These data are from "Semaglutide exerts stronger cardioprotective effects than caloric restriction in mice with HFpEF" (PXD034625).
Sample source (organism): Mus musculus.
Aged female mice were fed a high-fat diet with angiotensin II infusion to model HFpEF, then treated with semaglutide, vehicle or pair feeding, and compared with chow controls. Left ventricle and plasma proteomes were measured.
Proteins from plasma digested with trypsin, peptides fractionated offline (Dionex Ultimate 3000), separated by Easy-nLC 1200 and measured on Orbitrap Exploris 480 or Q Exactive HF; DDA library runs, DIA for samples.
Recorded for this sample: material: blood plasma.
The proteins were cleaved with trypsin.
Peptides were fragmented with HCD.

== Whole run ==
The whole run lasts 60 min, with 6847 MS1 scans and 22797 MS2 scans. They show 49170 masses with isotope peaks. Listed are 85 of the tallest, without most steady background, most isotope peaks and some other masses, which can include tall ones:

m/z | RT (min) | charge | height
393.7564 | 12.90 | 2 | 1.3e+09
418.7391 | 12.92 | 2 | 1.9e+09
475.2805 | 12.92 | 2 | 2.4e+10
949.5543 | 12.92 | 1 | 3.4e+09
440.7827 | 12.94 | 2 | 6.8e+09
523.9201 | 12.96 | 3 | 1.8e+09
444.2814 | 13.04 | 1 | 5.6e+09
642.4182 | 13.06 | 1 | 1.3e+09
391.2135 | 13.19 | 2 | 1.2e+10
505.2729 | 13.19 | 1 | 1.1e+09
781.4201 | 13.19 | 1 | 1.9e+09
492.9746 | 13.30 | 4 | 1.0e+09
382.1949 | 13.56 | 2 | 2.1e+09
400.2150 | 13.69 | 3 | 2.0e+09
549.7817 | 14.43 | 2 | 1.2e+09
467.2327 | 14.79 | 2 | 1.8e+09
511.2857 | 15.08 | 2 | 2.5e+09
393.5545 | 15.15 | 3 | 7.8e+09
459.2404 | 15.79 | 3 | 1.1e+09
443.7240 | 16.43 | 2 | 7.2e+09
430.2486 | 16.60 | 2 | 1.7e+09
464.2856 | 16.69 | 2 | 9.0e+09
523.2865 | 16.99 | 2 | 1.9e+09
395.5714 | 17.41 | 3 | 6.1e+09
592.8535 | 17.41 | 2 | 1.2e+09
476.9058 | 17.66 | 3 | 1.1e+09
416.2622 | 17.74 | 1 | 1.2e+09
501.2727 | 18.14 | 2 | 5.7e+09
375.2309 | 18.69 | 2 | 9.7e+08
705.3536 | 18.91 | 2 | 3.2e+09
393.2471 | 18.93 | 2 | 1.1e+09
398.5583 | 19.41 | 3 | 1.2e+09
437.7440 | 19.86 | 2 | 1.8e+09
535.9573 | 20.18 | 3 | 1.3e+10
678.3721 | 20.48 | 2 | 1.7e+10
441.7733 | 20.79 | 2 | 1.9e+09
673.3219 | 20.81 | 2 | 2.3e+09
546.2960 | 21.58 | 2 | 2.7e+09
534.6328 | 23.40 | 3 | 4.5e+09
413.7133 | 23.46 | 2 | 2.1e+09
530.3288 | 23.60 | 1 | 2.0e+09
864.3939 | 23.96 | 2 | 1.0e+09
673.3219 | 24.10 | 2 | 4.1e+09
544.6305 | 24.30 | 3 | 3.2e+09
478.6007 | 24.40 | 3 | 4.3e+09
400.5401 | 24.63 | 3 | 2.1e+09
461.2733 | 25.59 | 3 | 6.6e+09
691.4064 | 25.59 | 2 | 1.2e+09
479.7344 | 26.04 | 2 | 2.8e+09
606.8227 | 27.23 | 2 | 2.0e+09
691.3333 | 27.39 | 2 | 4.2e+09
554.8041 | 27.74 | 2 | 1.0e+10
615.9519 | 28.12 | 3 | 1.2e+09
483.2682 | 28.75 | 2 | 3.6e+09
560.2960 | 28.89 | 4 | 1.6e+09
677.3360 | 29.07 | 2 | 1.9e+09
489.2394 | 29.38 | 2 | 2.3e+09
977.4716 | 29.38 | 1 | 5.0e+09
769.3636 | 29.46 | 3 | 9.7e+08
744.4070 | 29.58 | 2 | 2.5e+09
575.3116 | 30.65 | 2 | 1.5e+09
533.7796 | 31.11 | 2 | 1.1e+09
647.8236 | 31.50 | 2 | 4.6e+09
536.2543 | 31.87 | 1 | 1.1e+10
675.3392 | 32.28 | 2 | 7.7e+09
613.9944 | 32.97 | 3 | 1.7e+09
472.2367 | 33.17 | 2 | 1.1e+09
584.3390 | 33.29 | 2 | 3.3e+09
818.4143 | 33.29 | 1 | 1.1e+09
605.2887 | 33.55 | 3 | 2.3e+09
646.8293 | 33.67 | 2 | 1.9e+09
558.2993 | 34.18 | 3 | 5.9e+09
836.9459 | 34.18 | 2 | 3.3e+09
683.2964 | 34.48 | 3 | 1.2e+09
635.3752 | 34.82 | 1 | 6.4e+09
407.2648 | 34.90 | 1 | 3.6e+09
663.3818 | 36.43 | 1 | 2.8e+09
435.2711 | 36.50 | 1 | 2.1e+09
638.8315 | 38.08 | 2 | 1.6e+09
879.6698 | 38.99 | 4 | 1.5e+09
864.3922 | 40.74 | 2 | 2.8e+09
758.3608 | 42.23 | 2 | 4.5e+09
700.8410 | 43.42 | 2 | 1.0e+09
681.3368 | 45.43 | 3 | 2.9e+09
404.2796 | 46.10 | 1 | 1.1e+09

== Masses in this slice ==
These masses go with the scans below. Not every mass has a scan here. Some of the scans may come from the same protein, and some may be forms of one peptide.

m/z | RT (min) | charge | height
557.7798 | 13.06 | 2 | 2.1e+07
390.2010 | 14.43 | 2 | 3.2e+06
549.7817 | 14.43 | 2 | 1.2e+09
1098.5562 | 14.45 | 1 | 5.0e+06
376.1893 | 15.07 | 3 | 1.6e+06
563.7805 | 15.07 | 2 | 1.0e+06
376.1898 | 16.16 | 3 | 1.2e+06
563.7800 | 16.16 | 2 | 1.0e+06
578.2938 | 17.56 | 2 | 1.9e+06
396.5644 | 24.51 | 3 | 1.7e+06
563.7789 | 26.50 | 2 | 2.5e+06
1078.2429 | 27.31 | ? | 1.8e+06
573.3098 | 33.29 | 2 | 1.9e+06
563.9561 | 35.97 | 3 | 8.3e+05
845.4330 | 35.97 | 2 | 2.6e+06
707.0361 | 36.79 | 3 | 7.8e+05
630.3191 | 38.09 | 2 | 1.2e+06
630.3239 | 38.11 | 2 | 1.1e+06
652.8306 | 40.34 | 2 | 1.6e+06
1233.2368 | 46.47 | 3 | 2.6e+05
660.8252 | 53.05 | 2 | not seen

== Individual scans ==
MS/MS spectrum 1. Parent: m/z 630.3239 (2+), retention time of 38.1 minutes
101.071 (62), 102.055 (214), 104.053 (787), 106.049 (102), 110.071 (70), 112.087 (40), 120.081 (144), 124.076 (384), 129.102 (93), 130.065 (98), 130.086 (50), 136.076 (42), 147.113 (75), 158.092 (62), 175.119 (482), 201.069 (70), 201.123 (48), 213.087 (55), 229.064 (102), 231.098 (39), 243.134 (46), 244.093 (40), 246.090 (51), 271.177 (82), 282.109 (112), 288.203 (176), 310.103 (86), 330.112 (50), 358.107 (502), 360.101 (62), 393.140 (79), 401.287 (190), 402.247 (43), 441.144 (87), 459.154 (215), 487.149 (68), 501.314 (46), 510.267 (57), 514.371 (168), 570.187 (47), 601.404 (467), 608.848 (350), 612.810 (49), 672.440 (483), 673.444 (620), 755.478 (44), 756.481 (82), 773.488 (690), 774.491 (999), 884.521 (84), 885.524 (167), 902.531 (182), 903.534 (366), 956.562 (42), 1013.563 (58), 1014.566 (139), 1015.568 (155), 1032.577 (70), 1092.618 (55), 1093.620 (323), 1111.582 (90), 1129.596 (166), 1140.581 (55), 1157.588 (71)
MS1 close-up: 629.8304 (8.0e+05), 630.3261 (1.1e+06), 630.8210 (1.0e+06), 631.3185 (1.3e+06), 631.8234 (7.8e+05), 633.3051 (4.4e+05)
Fragment ions: none made
Rank 1: unassigned

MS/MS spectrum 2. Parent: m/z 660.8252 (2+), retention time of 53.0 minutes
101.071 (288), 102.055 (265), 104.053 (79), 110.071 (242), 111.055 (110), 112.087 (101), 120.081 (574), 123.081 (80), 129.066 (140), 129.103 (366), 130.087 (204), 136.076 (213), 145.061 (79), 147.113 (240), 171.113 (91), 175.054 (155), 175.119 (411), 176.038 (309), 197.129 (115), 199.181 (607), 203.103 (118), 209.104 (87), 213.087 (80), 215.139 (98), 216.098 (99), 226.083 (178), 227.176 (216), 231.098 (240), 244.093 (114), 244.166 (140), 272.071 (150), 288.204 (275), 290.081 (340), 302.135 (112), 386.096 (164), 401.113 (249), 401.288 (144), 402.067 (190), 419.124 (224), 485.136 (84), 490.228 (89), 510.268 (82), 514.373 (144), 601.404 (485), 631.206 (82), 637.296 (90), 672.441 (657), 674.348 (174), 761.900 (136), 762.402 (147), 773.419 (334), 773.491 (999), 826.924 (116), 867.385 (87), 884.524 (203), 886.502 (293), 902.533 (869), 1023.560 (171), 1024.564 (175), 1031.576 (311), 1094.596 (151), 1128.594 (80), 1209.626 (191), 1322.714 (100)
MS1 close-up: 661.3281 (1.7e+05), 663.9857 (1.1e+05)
Fragment ions: E immonium at 102.06 | M immonium at 104.05 | R-NH3 immonium at 112.09 | y1 at 175.12 | b1 at 176.04 | internal LL-CO at 199.18 | internal ET-CO at 203.10 | internal ET-H2O at 213.09 | internal NE-CO at 216.10 | b2-CH4SO at 226.08 | internal LL at 227.18 | internal ET at 231.10 | internal NE at 244.09 | b2-H2O at 272.07 | y2 at 288.20 | b2 at 290.08 | internal ETA at 302.14 | b3-H2O at 401.11 | y3 at 401.29 | b3 at 419.12 | y4 at 514.37 | y5 at 601.40 | b5-H2O at 631.21 | y6 at 672.44 | y7 at 773.49 | y8-H2O at 884.52 | y8 at 902.53 | y9 at 1031.58 | y10-NH3 at 1128.59
Rank 1: [Formyl]-M[Oxidation]NEETASLLLR
Confidence in the match: 0.90
Protein: Carboxylesterase 1C (Ces1c, P23953)

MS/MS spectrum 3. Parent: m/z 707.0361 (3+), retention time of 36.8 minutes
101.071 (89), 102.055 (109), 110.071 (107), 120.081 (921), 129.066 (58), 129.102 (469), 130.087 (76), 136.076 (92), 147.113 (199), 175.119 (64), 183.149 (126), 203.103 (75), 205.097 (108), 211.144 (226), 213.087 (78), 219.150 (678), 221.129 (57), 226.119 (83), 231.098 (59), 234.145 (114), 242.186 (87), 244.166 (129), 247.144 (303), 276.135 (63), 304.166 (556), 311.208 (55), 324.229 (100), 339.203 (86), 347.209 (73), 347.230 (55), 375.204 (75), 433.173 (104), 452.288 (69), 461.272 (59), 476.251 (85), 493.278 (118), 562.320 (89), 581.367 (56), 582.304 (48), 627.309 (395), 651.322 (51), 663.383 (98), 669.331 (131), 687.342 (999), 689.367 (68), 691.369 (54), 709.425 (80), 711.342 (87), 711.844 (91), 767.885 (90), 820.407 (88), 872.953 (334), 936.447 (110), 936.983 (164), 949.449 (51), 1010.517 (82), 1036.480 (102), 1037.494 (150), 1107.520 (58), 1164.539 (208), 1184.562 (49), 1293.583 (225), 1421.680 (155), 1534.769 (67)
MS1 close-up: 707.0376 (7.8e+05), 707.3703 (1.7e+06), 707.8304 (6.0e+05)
Fragment ions: internal GA-CO at 101.07 | E immonium at 102.06 | F immonium at 120.08 | internal GA at 129.07 | y1-H2O at 129.10 | y1-NH3 at 130.09 | y1 at 147.11 | internal PL-CO at 183.15 | internal ET-CO at 203.10 | internal FG at 205.10 | internal PL at 211.14 | internal ET-H2O at 213.09 | a2 at 219.15 | internal GAP at 226.12 | internal ET at 231.10 | y2 at 234.15 | internal LK at 242.19 | b2 at 247.14 | internal FGA at 276.14 | b3 at 304.17 | internal PLL at 324.23 | internal GAPL at 339.20 | a4 at 347.21 | y3 at 347.23 | b4 at 375.20 | y4 at 461.27 | y5 at 562.32 | internal PLLKE at 581.37 | y6 at 691.37 | y13++ at 711.34 | y13++ isotope at 711.84 | y14++ at 767.89 | y7 at 820.41 | y16++ at 872.95 | y18++ at 936.98 | y8 at 949.45 | y19++ at 1010.52 | y9 at 1036.48 | y10 at 1107.52 | y11 at 1164.54 | y12 at 1293.58 | y13 at 1421.68 | y14 at 1534.77
Rank 1: VFGAPLLKEGASEEETNLSK
Confidence in the match: 0.99
Protein: Carboxylesterase 1C (Ces1c, P23953)

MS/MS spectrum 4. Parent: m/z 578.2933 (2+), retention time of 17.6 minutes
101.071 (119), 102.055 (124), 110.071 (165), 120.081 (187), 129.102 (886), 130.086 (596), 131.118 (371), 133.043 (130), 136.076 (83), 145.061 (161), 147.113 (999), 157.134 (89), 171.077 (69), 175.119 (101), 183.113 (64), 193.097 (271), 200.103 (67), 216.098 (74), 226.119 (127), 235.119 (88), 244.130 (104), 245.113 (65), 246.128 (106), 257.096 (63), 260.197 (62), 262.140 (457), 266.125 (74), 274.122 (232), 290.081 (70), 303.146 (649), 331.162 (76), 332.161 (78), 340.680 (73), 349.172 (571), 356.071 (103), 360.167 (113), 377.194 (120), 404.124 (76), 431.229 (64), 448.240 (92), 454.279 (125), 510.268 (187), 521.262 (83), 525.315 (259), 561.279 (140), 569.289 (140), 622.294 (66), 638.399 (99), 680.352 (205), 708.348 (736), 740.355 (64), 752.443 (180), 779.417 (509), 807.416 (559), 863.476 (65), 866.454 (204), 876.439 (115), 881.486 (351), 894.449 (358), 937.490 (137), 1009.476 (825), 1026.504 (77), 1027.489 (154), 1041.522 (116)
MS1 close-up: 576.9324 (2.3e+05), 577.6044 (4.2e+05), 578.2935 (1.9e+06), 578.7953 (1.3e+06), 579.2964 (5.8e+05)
Fragment ions: F immonium at 120.08 | y1-H2O at 129.10 | y1-NH3 at 130.09 | Y immonium at 136.08 | y1 at 147.11 | a1 at 193.10 | y2-H2O at 244.13 | y2-NH3 at 245.11 | y2 at 262.14 | y3-H2O at 331.16 | internal PSF at 332.16 | y3 at 349.17 | b2-NH3 at 360.17 | b2 at 377.19 | internal PSFV at 431.23 | y4 at 448.24 | b4 at 561.28 | prec-H2O++ at 569.29 | a5 at 680.35 | b5 at 708.35 | a6 at 779.42 | b6 at 807.42 | a7 at 866.45 | b7-H2O at 876.44 | b7 at 894.45 | b8 at 1009.48
Rank 1: [Carbamidomethyl]-YRPSFVSDK
Confidence in the match: 0.70
Protein: Carboxylesterase 1C (Ces1c, P23953), if the peptide is right

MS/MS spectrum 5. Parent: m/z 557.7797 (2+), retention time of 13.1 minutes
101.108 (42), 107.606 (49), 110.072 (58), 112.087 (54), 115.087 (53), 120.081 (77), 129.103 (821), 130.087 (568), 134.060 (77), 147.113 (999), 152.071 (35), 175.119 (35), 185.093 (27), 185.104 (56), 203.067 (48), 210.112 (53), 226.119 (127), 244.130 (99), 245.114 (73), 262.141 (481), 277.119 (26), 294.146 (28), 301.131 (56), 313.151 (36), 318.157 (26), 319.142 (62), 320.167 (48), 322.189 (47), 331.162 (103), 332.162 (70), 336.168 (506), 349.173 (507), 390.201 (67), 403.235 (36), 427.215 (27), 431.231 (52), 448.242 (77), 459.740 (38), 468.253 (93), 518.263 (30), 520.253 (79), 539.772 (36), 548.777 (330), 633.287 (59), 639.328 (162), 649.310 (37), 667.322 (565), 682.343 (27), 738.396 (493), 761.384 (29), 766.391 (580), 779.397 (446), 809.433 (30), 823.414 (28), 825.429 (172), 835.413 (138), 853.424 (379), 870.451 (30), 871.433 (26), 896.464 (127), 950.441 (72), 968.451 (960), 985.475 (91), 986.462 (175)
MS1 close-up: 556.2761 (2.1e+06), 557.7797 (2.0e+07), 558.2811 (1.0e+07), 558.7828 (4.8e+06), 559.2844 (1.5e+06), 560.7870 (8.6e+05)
Fragment ions: none made
Rank 1: unknown

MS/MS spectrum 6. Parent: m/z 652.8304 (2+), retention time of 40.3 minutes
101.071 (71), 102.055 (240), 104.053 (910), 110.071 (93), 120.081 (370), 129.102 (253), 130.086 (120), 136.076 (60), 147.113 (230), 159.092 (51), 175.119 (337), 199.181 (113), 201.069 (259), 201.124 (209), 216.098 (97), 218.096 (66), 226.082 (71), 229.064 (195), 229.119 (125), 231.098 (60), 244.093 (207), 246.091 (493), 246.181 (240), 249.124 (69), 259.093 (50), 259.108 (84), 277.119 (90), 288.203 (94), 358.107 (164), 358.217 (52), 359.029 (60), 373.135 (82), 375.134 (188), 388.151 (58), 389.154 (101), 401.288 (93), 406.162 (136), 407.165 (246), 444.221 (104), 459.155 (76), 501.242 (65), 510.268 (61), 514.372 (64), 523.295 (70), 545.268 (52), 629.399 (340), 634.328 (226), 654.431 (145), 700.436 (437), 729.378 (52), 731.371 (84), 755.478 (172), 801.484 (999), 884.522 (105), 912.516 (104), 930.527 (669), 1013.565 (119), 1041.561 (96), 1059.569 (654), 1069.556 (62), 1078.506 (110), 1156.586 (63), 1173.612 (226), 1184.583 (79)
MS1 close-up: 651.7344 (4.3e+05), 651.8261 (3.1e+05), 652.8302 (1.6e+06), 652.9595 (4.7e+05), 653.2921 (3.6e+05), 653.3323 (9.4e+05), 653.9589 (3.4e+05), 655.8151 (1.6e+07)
Relative to scan 2, this peptide measures about 15.99 Da lighter. Shared peaks include scan 2's y1, y2, y3 and y4.
Fragment ions: E immonium at 102.06 | M immonium at 104.05 | y1 at 175.12 | internal S[Formyl]L-CO at 201.12 | internal NE-CO at 216.10 | a2 at 218.10 | internal NE-H2O at 226.08 | b2-NH3 at 229.06 | internal S[Formyl]L at 229.12 | internal ET at 231.10 | internal NE at 244.09 | b2 at 246.09 | internal EE at 259.09 | y2 at 288.20 | b3-NH3 at 358.11 | internal NEE at 373.14 | b3 at 375.13 | y3 at 401.29 | y4 at 514.37 | y5 at 629.40 | y6 at 700.44 | y7 at 801.48 | y8-H2O at 912.52 | y8 at 930.53 | y9-H2O at 1041.56 | y9 at 1059.57 | y10-NH3 at 1156.59 | y10 at 1173.61
Rank 1: MNEETAS[Formyl]LLLR
Confidence in the match: 0.90
Protein: Carboxylesterase 1C (Ces1c, P23953)

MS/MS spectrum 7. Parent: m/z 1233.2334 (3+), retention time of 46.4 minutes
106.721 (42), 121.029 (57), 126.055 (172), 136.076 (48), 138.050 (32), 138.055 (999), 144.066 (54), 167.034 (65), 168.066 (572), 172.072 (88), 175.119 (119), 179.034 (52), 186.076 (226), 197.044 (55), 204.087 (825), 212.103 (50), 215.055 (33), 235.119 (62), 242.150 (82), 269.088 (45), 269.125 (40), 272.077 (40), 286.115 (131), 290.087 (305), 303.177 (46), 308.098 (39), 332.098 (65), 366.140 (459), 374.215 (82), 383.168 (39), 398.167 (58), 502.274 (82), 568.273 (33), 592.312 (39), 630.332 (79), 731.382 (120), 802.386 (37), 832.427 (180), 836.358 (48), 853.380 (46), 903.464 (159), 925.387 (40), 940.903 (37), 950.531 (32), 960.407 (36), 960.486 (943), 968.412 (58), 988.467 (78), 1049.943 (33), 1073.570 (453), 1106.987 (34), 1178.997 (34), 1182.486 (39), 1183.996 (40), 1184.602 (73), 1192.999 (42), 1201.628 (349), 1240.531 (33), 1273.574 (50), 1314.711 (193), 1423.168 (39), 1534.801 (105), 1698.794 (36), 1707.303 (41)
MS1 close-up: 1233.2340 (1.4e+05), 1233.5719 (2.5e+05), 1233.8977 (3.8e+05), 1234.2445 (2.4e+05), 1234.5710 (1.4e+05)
Fragment ions: Y immonium at 136.08 | b2 at 172.07 | y1 at 175.12 | internal NP at 212.10 | internal PH at 235.12 | internal LQ at 242.15 | b3-NH3 at 269.09 | internal GNP at 269.13 | b3 at 286.12 | y2 at 303.18 | b4-NH3 at 366.14 | y3 at 374.22 | b4 at 383.17 | internal PNGE at 398.17 | y4 at 502.27 | internal PNGEGL at 568.27 | y11-H2O++ at 592.31 | y5 at 630.33 | y6 at 731.38 | y7 at 832.43 | b9-NH3 at 836.36 | b9 at 853.38 | y8 at 903.46 | y9 at 960.49 | y10 at 1073.57 | y11-NH3 at 1184.60 | y11 at 1201.63 | b22-NH3++ at 1240.53 | b12 at 1273.57 | y12 at 1314.71 | y24++ at 1423.17 | y14 at 1534.80
Rank 1: NGNPNGEGLPHWPEYDEQEGYLQIGATTQQAQR
Confidence in the match: 0.99
Protein: Carboxylesterase 1C (Ces1c, P23953)

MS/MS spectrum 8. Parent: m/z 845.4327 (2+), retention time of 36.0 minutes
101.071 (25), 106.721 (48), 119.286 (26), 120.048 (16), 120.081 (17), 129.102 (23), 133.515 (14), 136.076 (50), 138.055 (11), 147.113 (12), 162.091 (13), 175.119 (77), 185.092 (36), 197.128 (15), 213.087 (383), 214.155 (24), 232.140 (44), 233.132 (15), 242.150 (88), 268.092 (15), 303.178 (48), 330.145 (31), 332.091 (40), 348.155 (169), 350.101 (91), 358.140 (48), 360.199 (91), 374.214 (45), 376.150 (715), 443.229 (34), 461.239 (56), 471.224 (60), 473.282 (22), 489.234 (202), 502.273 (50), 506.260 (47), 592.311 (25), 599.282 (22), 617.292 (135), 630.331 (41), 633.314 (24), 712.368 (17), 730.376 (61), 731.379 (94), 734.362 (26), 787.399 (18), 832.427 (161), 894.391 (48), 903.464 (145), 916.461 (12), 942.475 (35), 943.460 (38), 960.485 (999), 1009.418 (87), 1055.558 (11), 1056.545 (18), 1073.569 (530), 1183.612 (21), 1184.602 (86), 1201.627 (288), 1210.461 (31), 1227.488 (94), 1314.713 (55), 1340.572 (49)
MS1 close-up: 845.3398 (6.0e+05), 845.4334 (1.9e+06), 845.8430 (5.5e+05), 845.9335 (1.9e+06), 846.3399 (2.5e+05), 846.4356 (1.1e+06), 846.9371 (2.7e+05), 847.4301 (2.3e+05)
Compared with scan 7, the neutral mass is about 2007.83 Da lighter. Shared peaks include scan 7's y5, y6, y7, y8, y9, y10, y11 and y12.
Fragment ions: Q immonium at 101.07 | Y immonium at 136.08 | y1 at 175.12 | a2 at 185.09 | b2 at 213.09 | internal LQ-CO at 214.16 | internal LQ at 242.15 | y2 at 303.18 | a3 at 348.16 | b3-H2O at 358.14 | y3 at 374.21 | b3 at 376.15 | y8-H2O++ at 443.23 | a4 at 461.24 | b4-H2O at 471.22 | b4 at 489.23 | y4 at 502.27 | y11-H2O++ at 592.31 | b5-H2O at 599.28 | b5 at 617.29 | y5 at 630.33 | b6-H2O at 712.37 | b6 at 730.38 | y6 at 731.38 | b7 at 787.40 | y7 at 832.43 | y8 at 903.46 | y9-NH3 at 943.46 | y9 at 960.49 | y10-H2O at 1055.56 | y10-NH3 at 1056.55 | y10 at 1073.57 | y11-H2O at 1183.61 | y11-NH3 at 1184.60 | y11 at 1201.63 | y12 at 1314.71
Rank 1: [Delta:H(2)C(2)]-EGYLQIGATTQQAQR
Confidence in the match: 0.90
Protein: Carboxylesterase 1C (Ces1c, P23953)

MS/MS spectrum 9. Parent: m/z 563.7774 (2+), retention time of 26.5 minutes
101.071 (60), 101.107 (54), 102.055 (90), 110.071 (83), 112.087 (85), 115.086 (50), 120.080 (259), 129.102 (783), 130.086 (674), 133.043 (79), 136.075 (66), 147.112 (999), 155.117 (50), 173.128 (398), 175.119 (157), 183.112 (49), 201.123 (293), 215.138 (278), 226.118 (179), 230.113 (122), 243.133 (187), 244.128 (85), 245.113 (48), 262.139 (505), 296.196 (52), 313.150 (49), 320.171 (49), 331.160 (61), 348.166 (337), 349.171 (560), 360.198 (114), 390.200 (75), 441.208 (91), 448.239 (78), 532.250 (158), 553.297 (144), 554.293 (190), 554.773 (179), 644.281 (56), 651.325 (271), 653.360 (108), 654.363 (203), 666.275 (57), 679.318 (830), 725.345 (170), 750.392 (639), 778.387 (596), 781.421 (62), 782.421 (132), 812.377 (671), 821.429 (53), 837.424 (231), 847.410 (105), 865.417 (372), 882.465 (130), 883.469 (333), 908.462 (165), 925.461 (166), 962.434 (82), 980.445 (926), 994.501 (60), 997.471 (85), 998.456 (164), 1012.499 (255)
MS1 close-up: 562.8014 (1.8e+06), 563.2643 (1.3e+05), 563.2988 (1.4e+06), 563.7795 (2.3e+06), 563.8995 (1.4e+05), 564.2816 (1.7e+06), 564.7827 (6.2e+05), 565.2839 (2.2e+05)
Fragment ions: K immonium at 101.11 | R-NH3 immonium at 112.09 | F immonium at 120.08 | y1-H2O at 129.10 | y1-NH3 at 130.09 | Y immonium at 136.08 | y1 at 147.11 | y2-H2O at 244.13 | y2-NH3 at 245.11 | y2 at 262.14 | a2 at 320.17 | y3-H2O at 331.16 | b2 at 348.17 | y3 at 349.17 | y7++ at 390.20 | y4 at 448.24 | b4 at 532.25 | prec-H2O++ at 554.77 | a5 at 651.33 | b5 at 679.32 | a6 at 750.39 | b6 at 778.39 | a7 at 837.42 | b7-H2O at 847.41 | b7 at 865.42 | b8-H2O at 962.43 | b8 at 980.45
Rank 1: [Formyl]-YRPSFVSDK
Confidence in the match: 0.80
Protein: Carboxylesterase 1C (Ces1c, P23953), if the peptide is right

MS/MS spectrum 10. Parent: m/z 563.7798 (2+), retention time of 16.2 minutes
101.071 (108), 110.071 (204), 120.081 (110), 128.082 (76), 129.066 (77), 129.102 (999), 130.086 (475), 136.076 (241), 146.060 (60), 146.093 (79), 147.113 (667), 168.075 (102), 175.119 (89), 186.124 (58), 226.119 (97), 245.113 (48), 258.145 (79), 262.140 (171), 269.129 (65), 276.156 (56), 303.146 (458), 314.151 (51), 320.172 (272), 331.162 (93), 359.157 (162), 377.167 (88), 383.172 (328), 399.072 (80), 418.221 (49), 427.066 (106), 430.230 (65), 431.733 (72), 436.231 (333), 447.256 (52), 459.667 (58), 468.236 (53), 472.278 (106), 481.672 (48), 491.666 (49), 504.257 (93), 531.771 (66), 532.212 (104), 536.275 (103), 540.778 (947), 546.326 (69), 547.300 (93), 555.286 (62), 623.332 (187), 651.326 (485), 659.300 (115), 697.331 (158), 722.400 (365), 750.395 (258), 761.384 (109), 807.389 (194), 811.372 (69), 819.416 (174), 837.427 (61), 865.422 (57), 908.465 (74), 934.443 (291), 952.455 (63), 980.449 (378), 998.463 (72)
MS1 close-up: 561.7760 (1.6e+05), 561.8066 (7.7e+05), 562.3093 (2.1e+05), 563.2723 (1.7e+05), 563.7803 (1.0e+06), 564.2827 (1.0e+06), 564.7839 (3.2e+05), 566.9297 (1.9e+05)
Fragment ions: F immonium at 120.08 | y1-H2O at 129.10 | y1-NH3 at 130.09 | Y immonium at 136.08 | y1 at 147.11 | y2-NH3 at 245.11 | y2 at 262.14 | b2-NH3 at 303.15 | b2 at 320.17 | y3-H2O at 359.16 | y3 at 377.17 | b4 at 504.26 | a5 at 623.33 | b5 at 651.33 | a6 at 722.40 | b6 at 750.40 | y7 at 807.39 | a7 at 837.43 | b7 at 865.42 | a8 at 952.46 | b8 at 980.45
Rank 1: YRPSFVS[Formyl]DK
Confidence in the match: 0.90
Protein: Carboxylesterase 1C (Ces1c, P23953)

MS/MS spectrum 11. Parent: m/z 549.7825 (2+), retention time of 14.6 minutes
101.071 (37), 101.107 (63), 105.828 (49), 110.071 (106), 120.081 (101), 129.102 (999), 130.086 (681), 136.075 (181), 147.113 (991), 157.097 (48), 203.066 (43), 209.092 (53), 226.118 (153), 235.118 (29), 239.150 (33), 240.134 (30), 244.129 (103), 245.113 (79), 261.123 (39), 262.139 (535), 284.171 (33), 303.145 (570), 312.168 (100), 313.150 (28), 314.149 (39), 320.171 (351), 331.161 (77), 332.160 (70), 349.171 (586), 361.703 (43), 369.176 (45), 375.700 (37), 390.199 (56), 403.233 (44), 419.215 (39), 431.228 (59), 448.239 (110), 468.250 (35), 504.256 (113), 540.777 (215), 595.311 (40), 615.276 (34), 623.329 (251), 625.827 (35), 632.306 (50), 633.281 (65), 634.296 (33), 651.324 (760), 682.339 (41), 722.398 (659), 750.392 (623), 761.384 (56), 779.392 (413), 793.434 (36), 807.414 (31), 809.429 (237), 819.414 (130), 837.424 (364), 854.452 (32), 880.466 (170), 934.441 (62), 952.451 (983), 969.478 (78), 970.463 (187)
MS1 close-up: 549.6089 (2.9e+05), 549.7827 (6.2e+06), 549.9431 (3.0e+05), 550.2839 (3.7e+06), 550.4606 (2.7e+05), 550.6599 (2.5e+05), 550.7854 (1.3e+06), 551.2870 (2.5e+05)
Compared with scan 10, this peptide measures about 27.99 Da lighter. Recurring here: scan 10's b2, b4, b5, b6, y1 and y2. Moved by the same mass: that scan's b7 to 837.42, b8 to 952.45, y3 to 349.17, y7 to 779.39.
Fragment ions: K immonium at 101.11 | F immonium at 120.08 | y1-H2O at 129.10 | y1-NH3 at 130.09 | Y immonium at 136.08 | y1 at 147.11 | internal SD at 203.07 | y2-H2O at 244.13 | y2-NH3 at 245.11 | y2 at 262.14 | b2-NH3 at 303.15 | internal PSF-H2O at 314.15 | b2 at 320.17 | y3-H2O at 331.16 | internal PSF at 332.16 | y3 at 349.17 | b6++ at 375.70 | y7++ at 390.20 | b7++ at 419.22 | internal PSFV at 431.23 | y4 at 448.24 | y8++ at 468.25 | b4 at 504.26 | prec-H2O++ at 540.78 | y5 at 595.31 | a5 at 623.33 | b5-NH3 at 634.30 | b5 at 651.32 | y6 at 682.34 | a6 at 722.40 | b6 at 750.39 | y7-H2O at 761.38 | y7 at 779.39 | a7 at 809.43 | b7-H2O at 819.41 | b7 at 837.42 | b8-H2O at 934.44 | b8 at 952.45
Rank 1: YRPSFVSDK
Confidence in the match: 0.99
Protein: Carboxylesterase 1C (Ces1c, P23953)

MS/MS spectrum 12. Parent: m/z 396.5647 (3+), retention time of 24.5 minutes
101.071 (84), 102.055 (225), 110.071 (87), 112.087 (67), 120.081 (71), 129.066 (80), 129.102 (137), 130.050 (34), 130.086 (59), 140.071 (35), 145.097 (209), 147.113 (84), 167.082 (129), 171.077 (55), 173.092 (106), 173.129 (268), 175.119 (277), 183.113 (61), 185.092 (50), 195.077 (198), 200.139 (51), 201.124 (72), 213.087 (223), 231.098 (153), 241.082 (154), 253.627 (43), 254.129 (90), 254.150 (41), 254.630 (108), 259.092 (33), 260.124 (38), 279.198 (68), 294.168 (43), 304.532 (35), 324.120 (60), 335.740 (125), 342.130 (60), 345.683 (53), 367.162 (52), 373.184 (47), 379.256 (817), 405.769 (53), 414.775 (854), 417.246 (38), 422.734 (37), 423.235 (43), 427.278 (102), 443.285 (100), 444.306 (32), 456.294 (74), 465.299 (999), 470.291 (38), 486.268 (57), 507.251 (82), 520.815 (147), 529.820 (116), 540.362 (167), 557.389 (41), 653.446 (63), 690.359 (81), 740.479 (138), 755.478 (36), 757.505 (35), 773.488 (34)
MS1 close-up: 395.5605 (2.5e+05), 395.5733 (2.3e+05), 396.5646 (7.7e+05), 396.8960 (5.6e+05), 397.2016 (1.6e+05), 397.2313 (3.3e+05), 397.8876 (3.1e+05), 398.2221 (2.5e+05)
Fragment ions: a1 at 102.06 | R-NH3 immonium at 112.09 | internal TA-CO at 145.10 | internal TA at 173.09 | internal SL-CO at 173.13 | y1 at 175.12 | internal SL-H2O at 183.11 | internal SL at 201.12 | a2 at 231.10 | b2-H2O at 241.08 | b2 at 259.09 | internal TAS at 260.12 | y4++ at 279.20 | y5++ at 335.74 | b3-H2O at 342.13 | y6++ at 379.26 | y7-H2O++ at 405.77 | y7++ at 414.78 | y3-NH3 at 427.28 | y3 at 444.31 | y8-H2O++ at 456.29 | y8++ at 465.30 | y9-H2O++ at 520.82 | y9++ at 529.82 | y4-NH3 at 540.36 | y4 at 557.39 | y5-NH3 at 653.45 | y6-NH3 at 740.48 | y6 at 757.51
Rank 1: EETASLLLRR
Confidence in the match: 0.99
Protein: Carboxylesterase 1C (Ces1c, P23953)

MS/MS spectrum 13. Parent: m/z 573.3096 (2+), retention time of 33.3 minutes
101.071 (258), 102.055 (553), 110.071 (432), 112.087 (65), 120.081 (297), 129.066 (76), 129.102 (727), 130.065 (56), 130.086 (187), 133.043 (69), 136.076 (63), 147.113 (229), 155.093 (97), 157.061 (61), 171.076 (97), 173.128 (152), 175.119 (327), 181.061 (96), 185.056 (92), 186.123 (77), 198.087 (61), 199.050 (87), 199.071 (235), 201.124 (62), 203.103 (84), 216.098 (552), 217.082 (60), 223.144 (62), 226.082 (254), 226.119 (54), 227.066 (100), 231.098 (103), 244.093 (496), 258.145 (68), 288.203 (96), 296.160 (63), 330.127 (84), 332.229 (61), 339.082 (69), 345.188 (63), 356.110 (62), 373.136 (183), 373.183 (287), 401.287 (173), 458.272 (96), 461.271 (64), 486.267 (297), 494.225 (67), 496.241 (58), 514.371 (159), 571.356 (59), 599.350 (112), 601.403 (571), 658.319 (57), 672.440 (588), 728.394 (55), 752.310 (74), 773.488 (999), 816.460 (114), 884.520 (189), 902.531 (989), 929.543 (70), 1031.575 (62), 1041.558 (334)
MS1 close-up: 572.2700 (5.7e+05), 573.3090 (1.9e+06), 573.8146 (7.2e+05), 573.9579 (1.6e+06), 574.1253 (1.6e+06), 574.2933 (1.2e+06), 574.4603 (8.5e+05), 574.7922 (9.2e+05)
Against scan 6, this peptide measures about 159.04 Da lighter. The peaks in common include that scan's y1, y2, y3 and y4.
Fragment ions: E immonium at 102.06 | R-NH3 immonium at 112.09 | internal SL-CO at 173.13 | y1 at 175.12 | internal SL at 201.12 | internal ET-CO at 203.10 | a2 at 216.10 | b2-H2O at 226.08 | b2-NH3 at 227.07 | internal ET at 231.10 | b2 at 244.09 | y2 at 288.20 | b3-NH3 at 356.11 | b3 at 373.14 | y3 at 401.29 | y4 at 514.37 | y5 at 601.40 | y6 at 672.44 | y7 at 773.49 | y8-H2O at 884.52 | y8 at 902.53 | y9 at 1031.58
Rank 1: NEETASLLLR
Confidence in the match: 0.99
Protein: Carboxylesterase 1C (Ces1c, P23953)

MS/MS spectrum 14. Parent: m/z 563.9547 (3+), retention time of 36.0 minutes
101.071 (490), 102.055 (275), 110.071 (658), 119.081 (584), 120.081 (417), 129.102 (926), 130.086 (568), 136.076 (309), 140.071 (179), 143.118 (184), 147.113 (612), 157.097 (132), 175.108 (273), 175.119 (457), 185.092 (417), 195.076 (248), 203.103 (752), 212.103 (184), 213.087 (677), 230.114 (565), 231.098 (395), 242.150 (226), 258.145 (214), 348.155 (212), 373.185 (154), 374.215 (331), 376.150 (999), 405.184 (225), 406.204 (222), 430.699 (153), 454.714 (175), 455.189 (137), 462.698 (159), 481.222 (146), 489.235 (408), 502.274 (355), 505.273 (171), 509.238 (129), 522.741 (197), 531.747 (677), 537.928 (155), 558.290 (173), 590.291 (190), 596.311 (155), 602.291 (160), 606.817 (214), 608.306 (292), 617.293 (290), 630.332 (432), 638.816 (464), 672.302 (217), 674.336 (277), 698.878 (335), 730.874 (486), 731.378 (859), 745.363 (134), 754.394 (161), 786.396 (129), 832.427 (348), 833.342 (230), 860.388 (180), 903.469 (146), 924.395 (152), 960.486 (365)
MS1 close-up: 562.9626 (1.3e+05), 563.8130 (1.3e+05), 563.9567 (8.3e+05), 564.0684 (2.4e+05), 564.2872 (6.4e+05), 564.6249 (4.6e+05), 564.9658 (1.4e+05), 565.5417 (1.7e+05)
The same neutral mass as scan 8, at another charge and at about the same time. The peaks in common include scan 8's y1, y3, y4, y5, y6, y7, y8 and y9.
Fragment ions: Q immonium at 101.07 | E immonium at 102.06 | Y immonium at 136.08 | y1 at 175.12 | a2 at 185.09 | b2-H2O at 195.08 | internal GAT-H2O at 212.10 | b2 at 213.09 | internal GAT at 230.11 | internal IGA at 242.15 | a3 at 348.16 | y3 at 374.22 | b3 at 376.15 | b4 at 489.24 | y4 at 502.27 | b5 at 617.29 | y5 at 630.33 | y13-NH3++ at 730.87 | y6 at 731.38 | y7 at 832.43 | y8 at 903.47 | y9 at 960.49
Rank 1: [Delta:H(2)C(2)]-EGYLQIGATTQQAQR
Confidence in the match: 0.90
Protein: Carboxylesterase 1C (Ces1c, P23953)

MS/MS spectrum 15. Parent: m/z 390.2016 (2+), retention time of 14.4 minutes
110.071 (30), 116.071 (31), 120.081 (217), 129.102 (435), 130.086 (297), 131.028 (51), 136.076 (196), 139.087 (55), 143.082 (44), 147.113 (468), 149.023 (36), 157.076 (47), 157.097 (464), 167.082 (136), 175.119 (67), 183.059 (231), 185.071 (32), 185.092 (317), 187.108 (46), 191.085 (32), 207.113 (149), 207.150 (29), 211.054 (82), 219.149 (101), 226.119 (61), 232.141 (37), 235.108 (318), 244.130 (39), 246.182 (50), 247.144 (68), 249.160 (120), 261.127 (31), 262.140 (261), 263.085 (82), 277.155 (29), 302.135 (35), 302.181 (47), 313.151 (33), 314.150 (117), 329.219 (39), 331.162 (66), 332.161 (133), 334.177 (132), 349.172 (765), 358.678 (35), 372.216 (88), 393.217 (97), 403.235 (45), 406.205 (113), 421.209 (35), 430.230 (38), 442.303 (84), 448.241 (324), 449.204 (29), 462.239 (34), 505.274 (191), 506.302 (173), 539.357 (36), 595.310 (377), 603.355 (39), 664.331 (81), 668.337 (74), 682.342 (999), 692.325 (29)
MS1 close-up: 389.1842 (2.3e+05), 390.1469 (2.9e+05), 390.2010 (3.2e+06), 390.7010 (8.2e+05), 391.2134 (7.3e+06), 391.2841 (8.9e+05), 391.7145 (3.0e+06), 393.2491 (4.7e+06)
Compared with scan 11, the neutral mass is about 319.16 Da lighter. Shared peaks include that scan's y1, y2, y3, y4, y5 and y6. Shifted by that mass: that scan's b4 to 185.09 (b2 here), b5 to 332.16 (b3 here).
Fragment ions: F immonium at 120.08 | y1-H2O at 129.10 | y1-NH3 at 130.09 | y1 at 147.11 | a2 at 157.10 | b2-H2O at 167.08 | b2 at 185.09 | internal VS at 187.11 | internal SF-CO at 207.11 | internal FV-CO at 219.15 | internal SF at 235.11 | y2-H2O at 244.13 | internal FV at 247.14 | y2 at 262.14 | internal VSD at 302.14 | b3-H2O at 314.15 | y3-H2O at 331.16 | b3 at 332.16 | internal SFV at 334.18 | y3 at 349.17 | internal SFVS at 421.21 | y4-H2O at 430.23 | y4 at 448.24 | internal FVSD at 449.20 | y5 at 595.31 | y6-H2O at 664.33 | y6 at 682.34
Rank 1: PSFVSDK
Confidence in the match: 0.99
Protein: Carboxylesterase 1C (Ces1c, P23953)

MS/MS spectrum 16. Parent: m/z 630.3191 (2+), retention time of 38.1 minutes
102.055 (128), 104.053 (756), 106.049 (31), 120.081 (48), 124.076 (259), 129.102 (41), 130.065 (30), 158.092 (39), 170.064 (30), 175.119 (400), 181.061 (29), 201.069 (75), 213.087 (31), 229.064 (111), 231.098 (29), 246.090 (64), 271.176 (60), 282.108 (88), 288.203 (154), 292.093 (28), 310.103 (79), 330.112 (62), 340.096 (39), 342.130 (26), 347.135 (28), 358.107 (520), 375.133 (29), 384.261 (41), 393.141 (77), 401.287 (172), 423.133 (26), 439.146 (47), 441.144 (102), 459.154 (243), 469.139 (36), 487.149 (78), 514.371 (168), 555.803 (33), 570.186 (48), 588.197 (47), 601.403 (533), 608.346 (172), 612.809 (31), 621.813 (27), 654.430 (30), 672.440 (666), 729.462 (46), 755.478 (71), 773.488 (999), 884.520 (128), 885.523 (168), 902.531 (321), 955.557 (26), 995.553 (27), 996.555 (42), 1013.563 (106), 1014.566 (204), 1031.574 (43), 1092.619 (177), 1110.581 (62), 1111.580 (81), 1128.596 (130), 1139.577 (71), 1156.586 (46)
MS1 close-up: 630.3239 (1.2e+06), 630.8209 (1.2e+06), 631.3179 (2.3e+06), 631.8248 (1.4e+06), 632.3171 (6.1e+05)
Against scan 6, this peptide measures about 45.02 Da lighter. Recurring here: scan 6's y1, y2, y3 and y4. Shifted by that mass: scan 6's y10 to 1128.60.
Fragment ions: E immonium at 102.06 | M immonium at 104.05 | y1-NH3 at 158.09 | y1 at 175.12 | a2 at 201.07 | internal ET-H2O at 213.09 | b2 at 229.06 | internal ET at 231.10 | y2-NH3 at 271.18 | y2 at 288.20 | a3 at 330.11 | b3-H2O at 340.10 | b3 at 358.11 | y3-NH3 at 384.26 | y3 at 401.29 | a4 at 459.15 | b4-H2O at 469.14 | b4 at 487.15 | y4 at 514.37 | b5-H2O at 570.19 | b5 at 588.20 | y5 at 601.40 | y6-H2O at 654.43 | y6 at 672.44 | y7-H2O at 755.48 | y7 at 773.49 | y8-H2O at 884.52 | y8 at 902.53 | y9-H2O at 1013.56 | y9 at 1031.57 | y10-H2O at 1110.58 | y10-H2O isotope at 1111.58 | y10 at 1128.60
Rank 1: MN[Ammonia-loss]EETASLLLR
Confidence in the match: 0.75
Protein: Carboxylesterase 1C (Ces1c, P23953), if the peptide is right

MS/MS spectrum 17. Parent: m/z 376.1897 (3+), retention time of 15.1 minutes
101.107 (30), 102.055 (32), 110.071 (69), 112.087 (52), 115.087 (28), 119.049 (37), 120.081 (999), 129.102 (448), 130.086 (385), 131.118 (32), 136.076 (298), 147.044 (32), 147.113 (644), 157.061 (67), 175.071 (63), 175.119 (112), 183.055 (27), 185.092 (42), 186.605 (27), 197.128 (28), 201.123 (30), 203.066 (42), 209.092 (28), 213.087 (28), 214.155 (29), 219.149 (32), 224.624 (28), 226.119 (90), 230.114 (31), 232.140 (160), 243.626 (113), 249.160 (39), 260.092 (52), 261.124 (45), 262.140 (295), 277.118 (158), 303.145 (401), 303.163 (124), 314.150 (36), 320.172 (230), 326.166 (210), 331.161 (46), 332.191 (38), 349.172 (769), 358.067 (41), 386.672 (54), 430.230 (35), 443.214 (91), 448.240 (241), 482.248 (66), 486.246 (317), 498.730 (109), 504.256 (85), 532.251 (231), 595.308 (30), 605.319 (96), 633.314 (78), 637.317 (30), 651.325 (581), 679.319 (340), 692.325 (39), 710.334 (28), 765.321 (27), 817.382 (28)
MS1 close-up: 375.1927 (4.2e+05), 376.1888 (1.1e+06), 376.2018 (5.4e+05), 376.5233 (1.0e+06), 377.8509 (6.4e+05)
The same neutral mass as scan 10, in a different charge state. A modification may sit on another residue here, which would move the fragments between the two sites. Recurring here: scan 10's b2, y1 and y2.
Fragment ions: K immonium at 101.11 | R-NH3 immonium at 112.09 | F immonium at 120.08 | y1-H2O at 129.10 | y1-NH3 at 130.09 | Y immonium at 136.08 | y1 at 147.11 | internal SD-CO at 175.07 | internal PS[Formyl]-CO at 185.09 | internal SD at 203.07 | internal PS[Formyl] at 213.09 | y4++ at 224.62 | y2 at 262.14 | b2-NH3 at 303.15 | b2 at 320.17 | y3-H2O at 331.16 | y3 at 349.17 | y4-H2O at 430.23 | y4 at 448.24 | y8++ at 482.25 | a4 at 504.26 | b4 at 532.25 | y5 at 595.31 | a5 at 651.33 | b5 at 679.32 | y6-H2O at 692.33 | y6 at 710.33
Rank 1: YRPS[Formyl]FVSDK
Confidence in the match: 0.90
Protein: Carboxylesterase 1C (Ces1c, P23953)

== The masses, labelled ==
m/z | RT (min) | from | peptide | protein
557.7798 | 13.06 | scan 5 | unknown | -
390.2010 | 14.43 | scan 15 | PSFVSDK | Ces1c
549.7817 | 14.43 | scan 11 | YRPSFVSDK | Ces1c
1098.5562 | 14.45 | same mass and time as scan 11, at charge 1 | YRPSFVSDK | Ces1c
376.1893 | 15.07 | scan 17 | YRPS[Formyl]FVSDK | Ces1c
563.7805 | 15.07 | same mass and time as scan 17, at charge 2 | YRPS[Formyl]FVSDK | Ces1c
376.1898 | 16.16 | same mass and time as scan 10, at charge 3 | YRPSFVS[Formyl]DK | Ces1c
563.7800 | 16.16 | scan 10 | YRPSFVS[Formyl]DK | Ces1c
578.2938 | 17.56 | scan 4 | [Carbamidomethyl]-YRPSFVSDK (uncertain) | Ces1c, if the peptide is right
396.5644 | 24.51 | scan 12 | EETASLLLRR | Ces1c
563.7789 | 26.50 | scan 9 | [Formyl]-YRPSFVSDK (uncertain) | Ces1c, if the peptide is right
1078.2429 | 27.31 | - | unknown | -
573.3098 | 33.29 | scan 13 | NEETASLLLR | Ces1c
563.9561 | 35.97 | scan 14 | [Delta:H(2)C(2)]-EGYLQIGATTQQAQR | Ces1c
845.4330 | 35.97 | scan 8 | [Delta:H(2)C(2)]-EGYLQIGATTQQAQR | Ces1c
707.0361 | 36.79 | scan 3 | VFGAPLLKEGASEEETNLSK | Ces1c
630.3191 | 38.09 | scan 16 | MN[Ammonia-loss]EETASLLLR (uncertain) | Ces1c, if the peptide is right
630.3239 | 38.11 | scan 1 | unknown | -
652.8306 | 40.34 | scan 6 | MNEETAS[Formyl]LLLR | Ces1c
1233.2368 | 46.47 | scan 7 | NGNPNGEGLPHWPEYDEQEGYLQIGATTQQAQR | Ces1c
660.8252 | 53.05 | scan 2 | [Formyl]-M[Oxidation]NEETASLLLR | Ces1c

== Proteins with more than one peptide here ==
- Scans 2, 3, 6, 7, 8, 10, 11, 12, 13, 14, 15 and 17: 8 peptides of Carboxylesterase 1C (Ces1c, P23953). These scans cover residues 360-371, 438-446, 462-481 and 493-525 of its 554 residues. Scans 4, 9 and 16 may belong here too.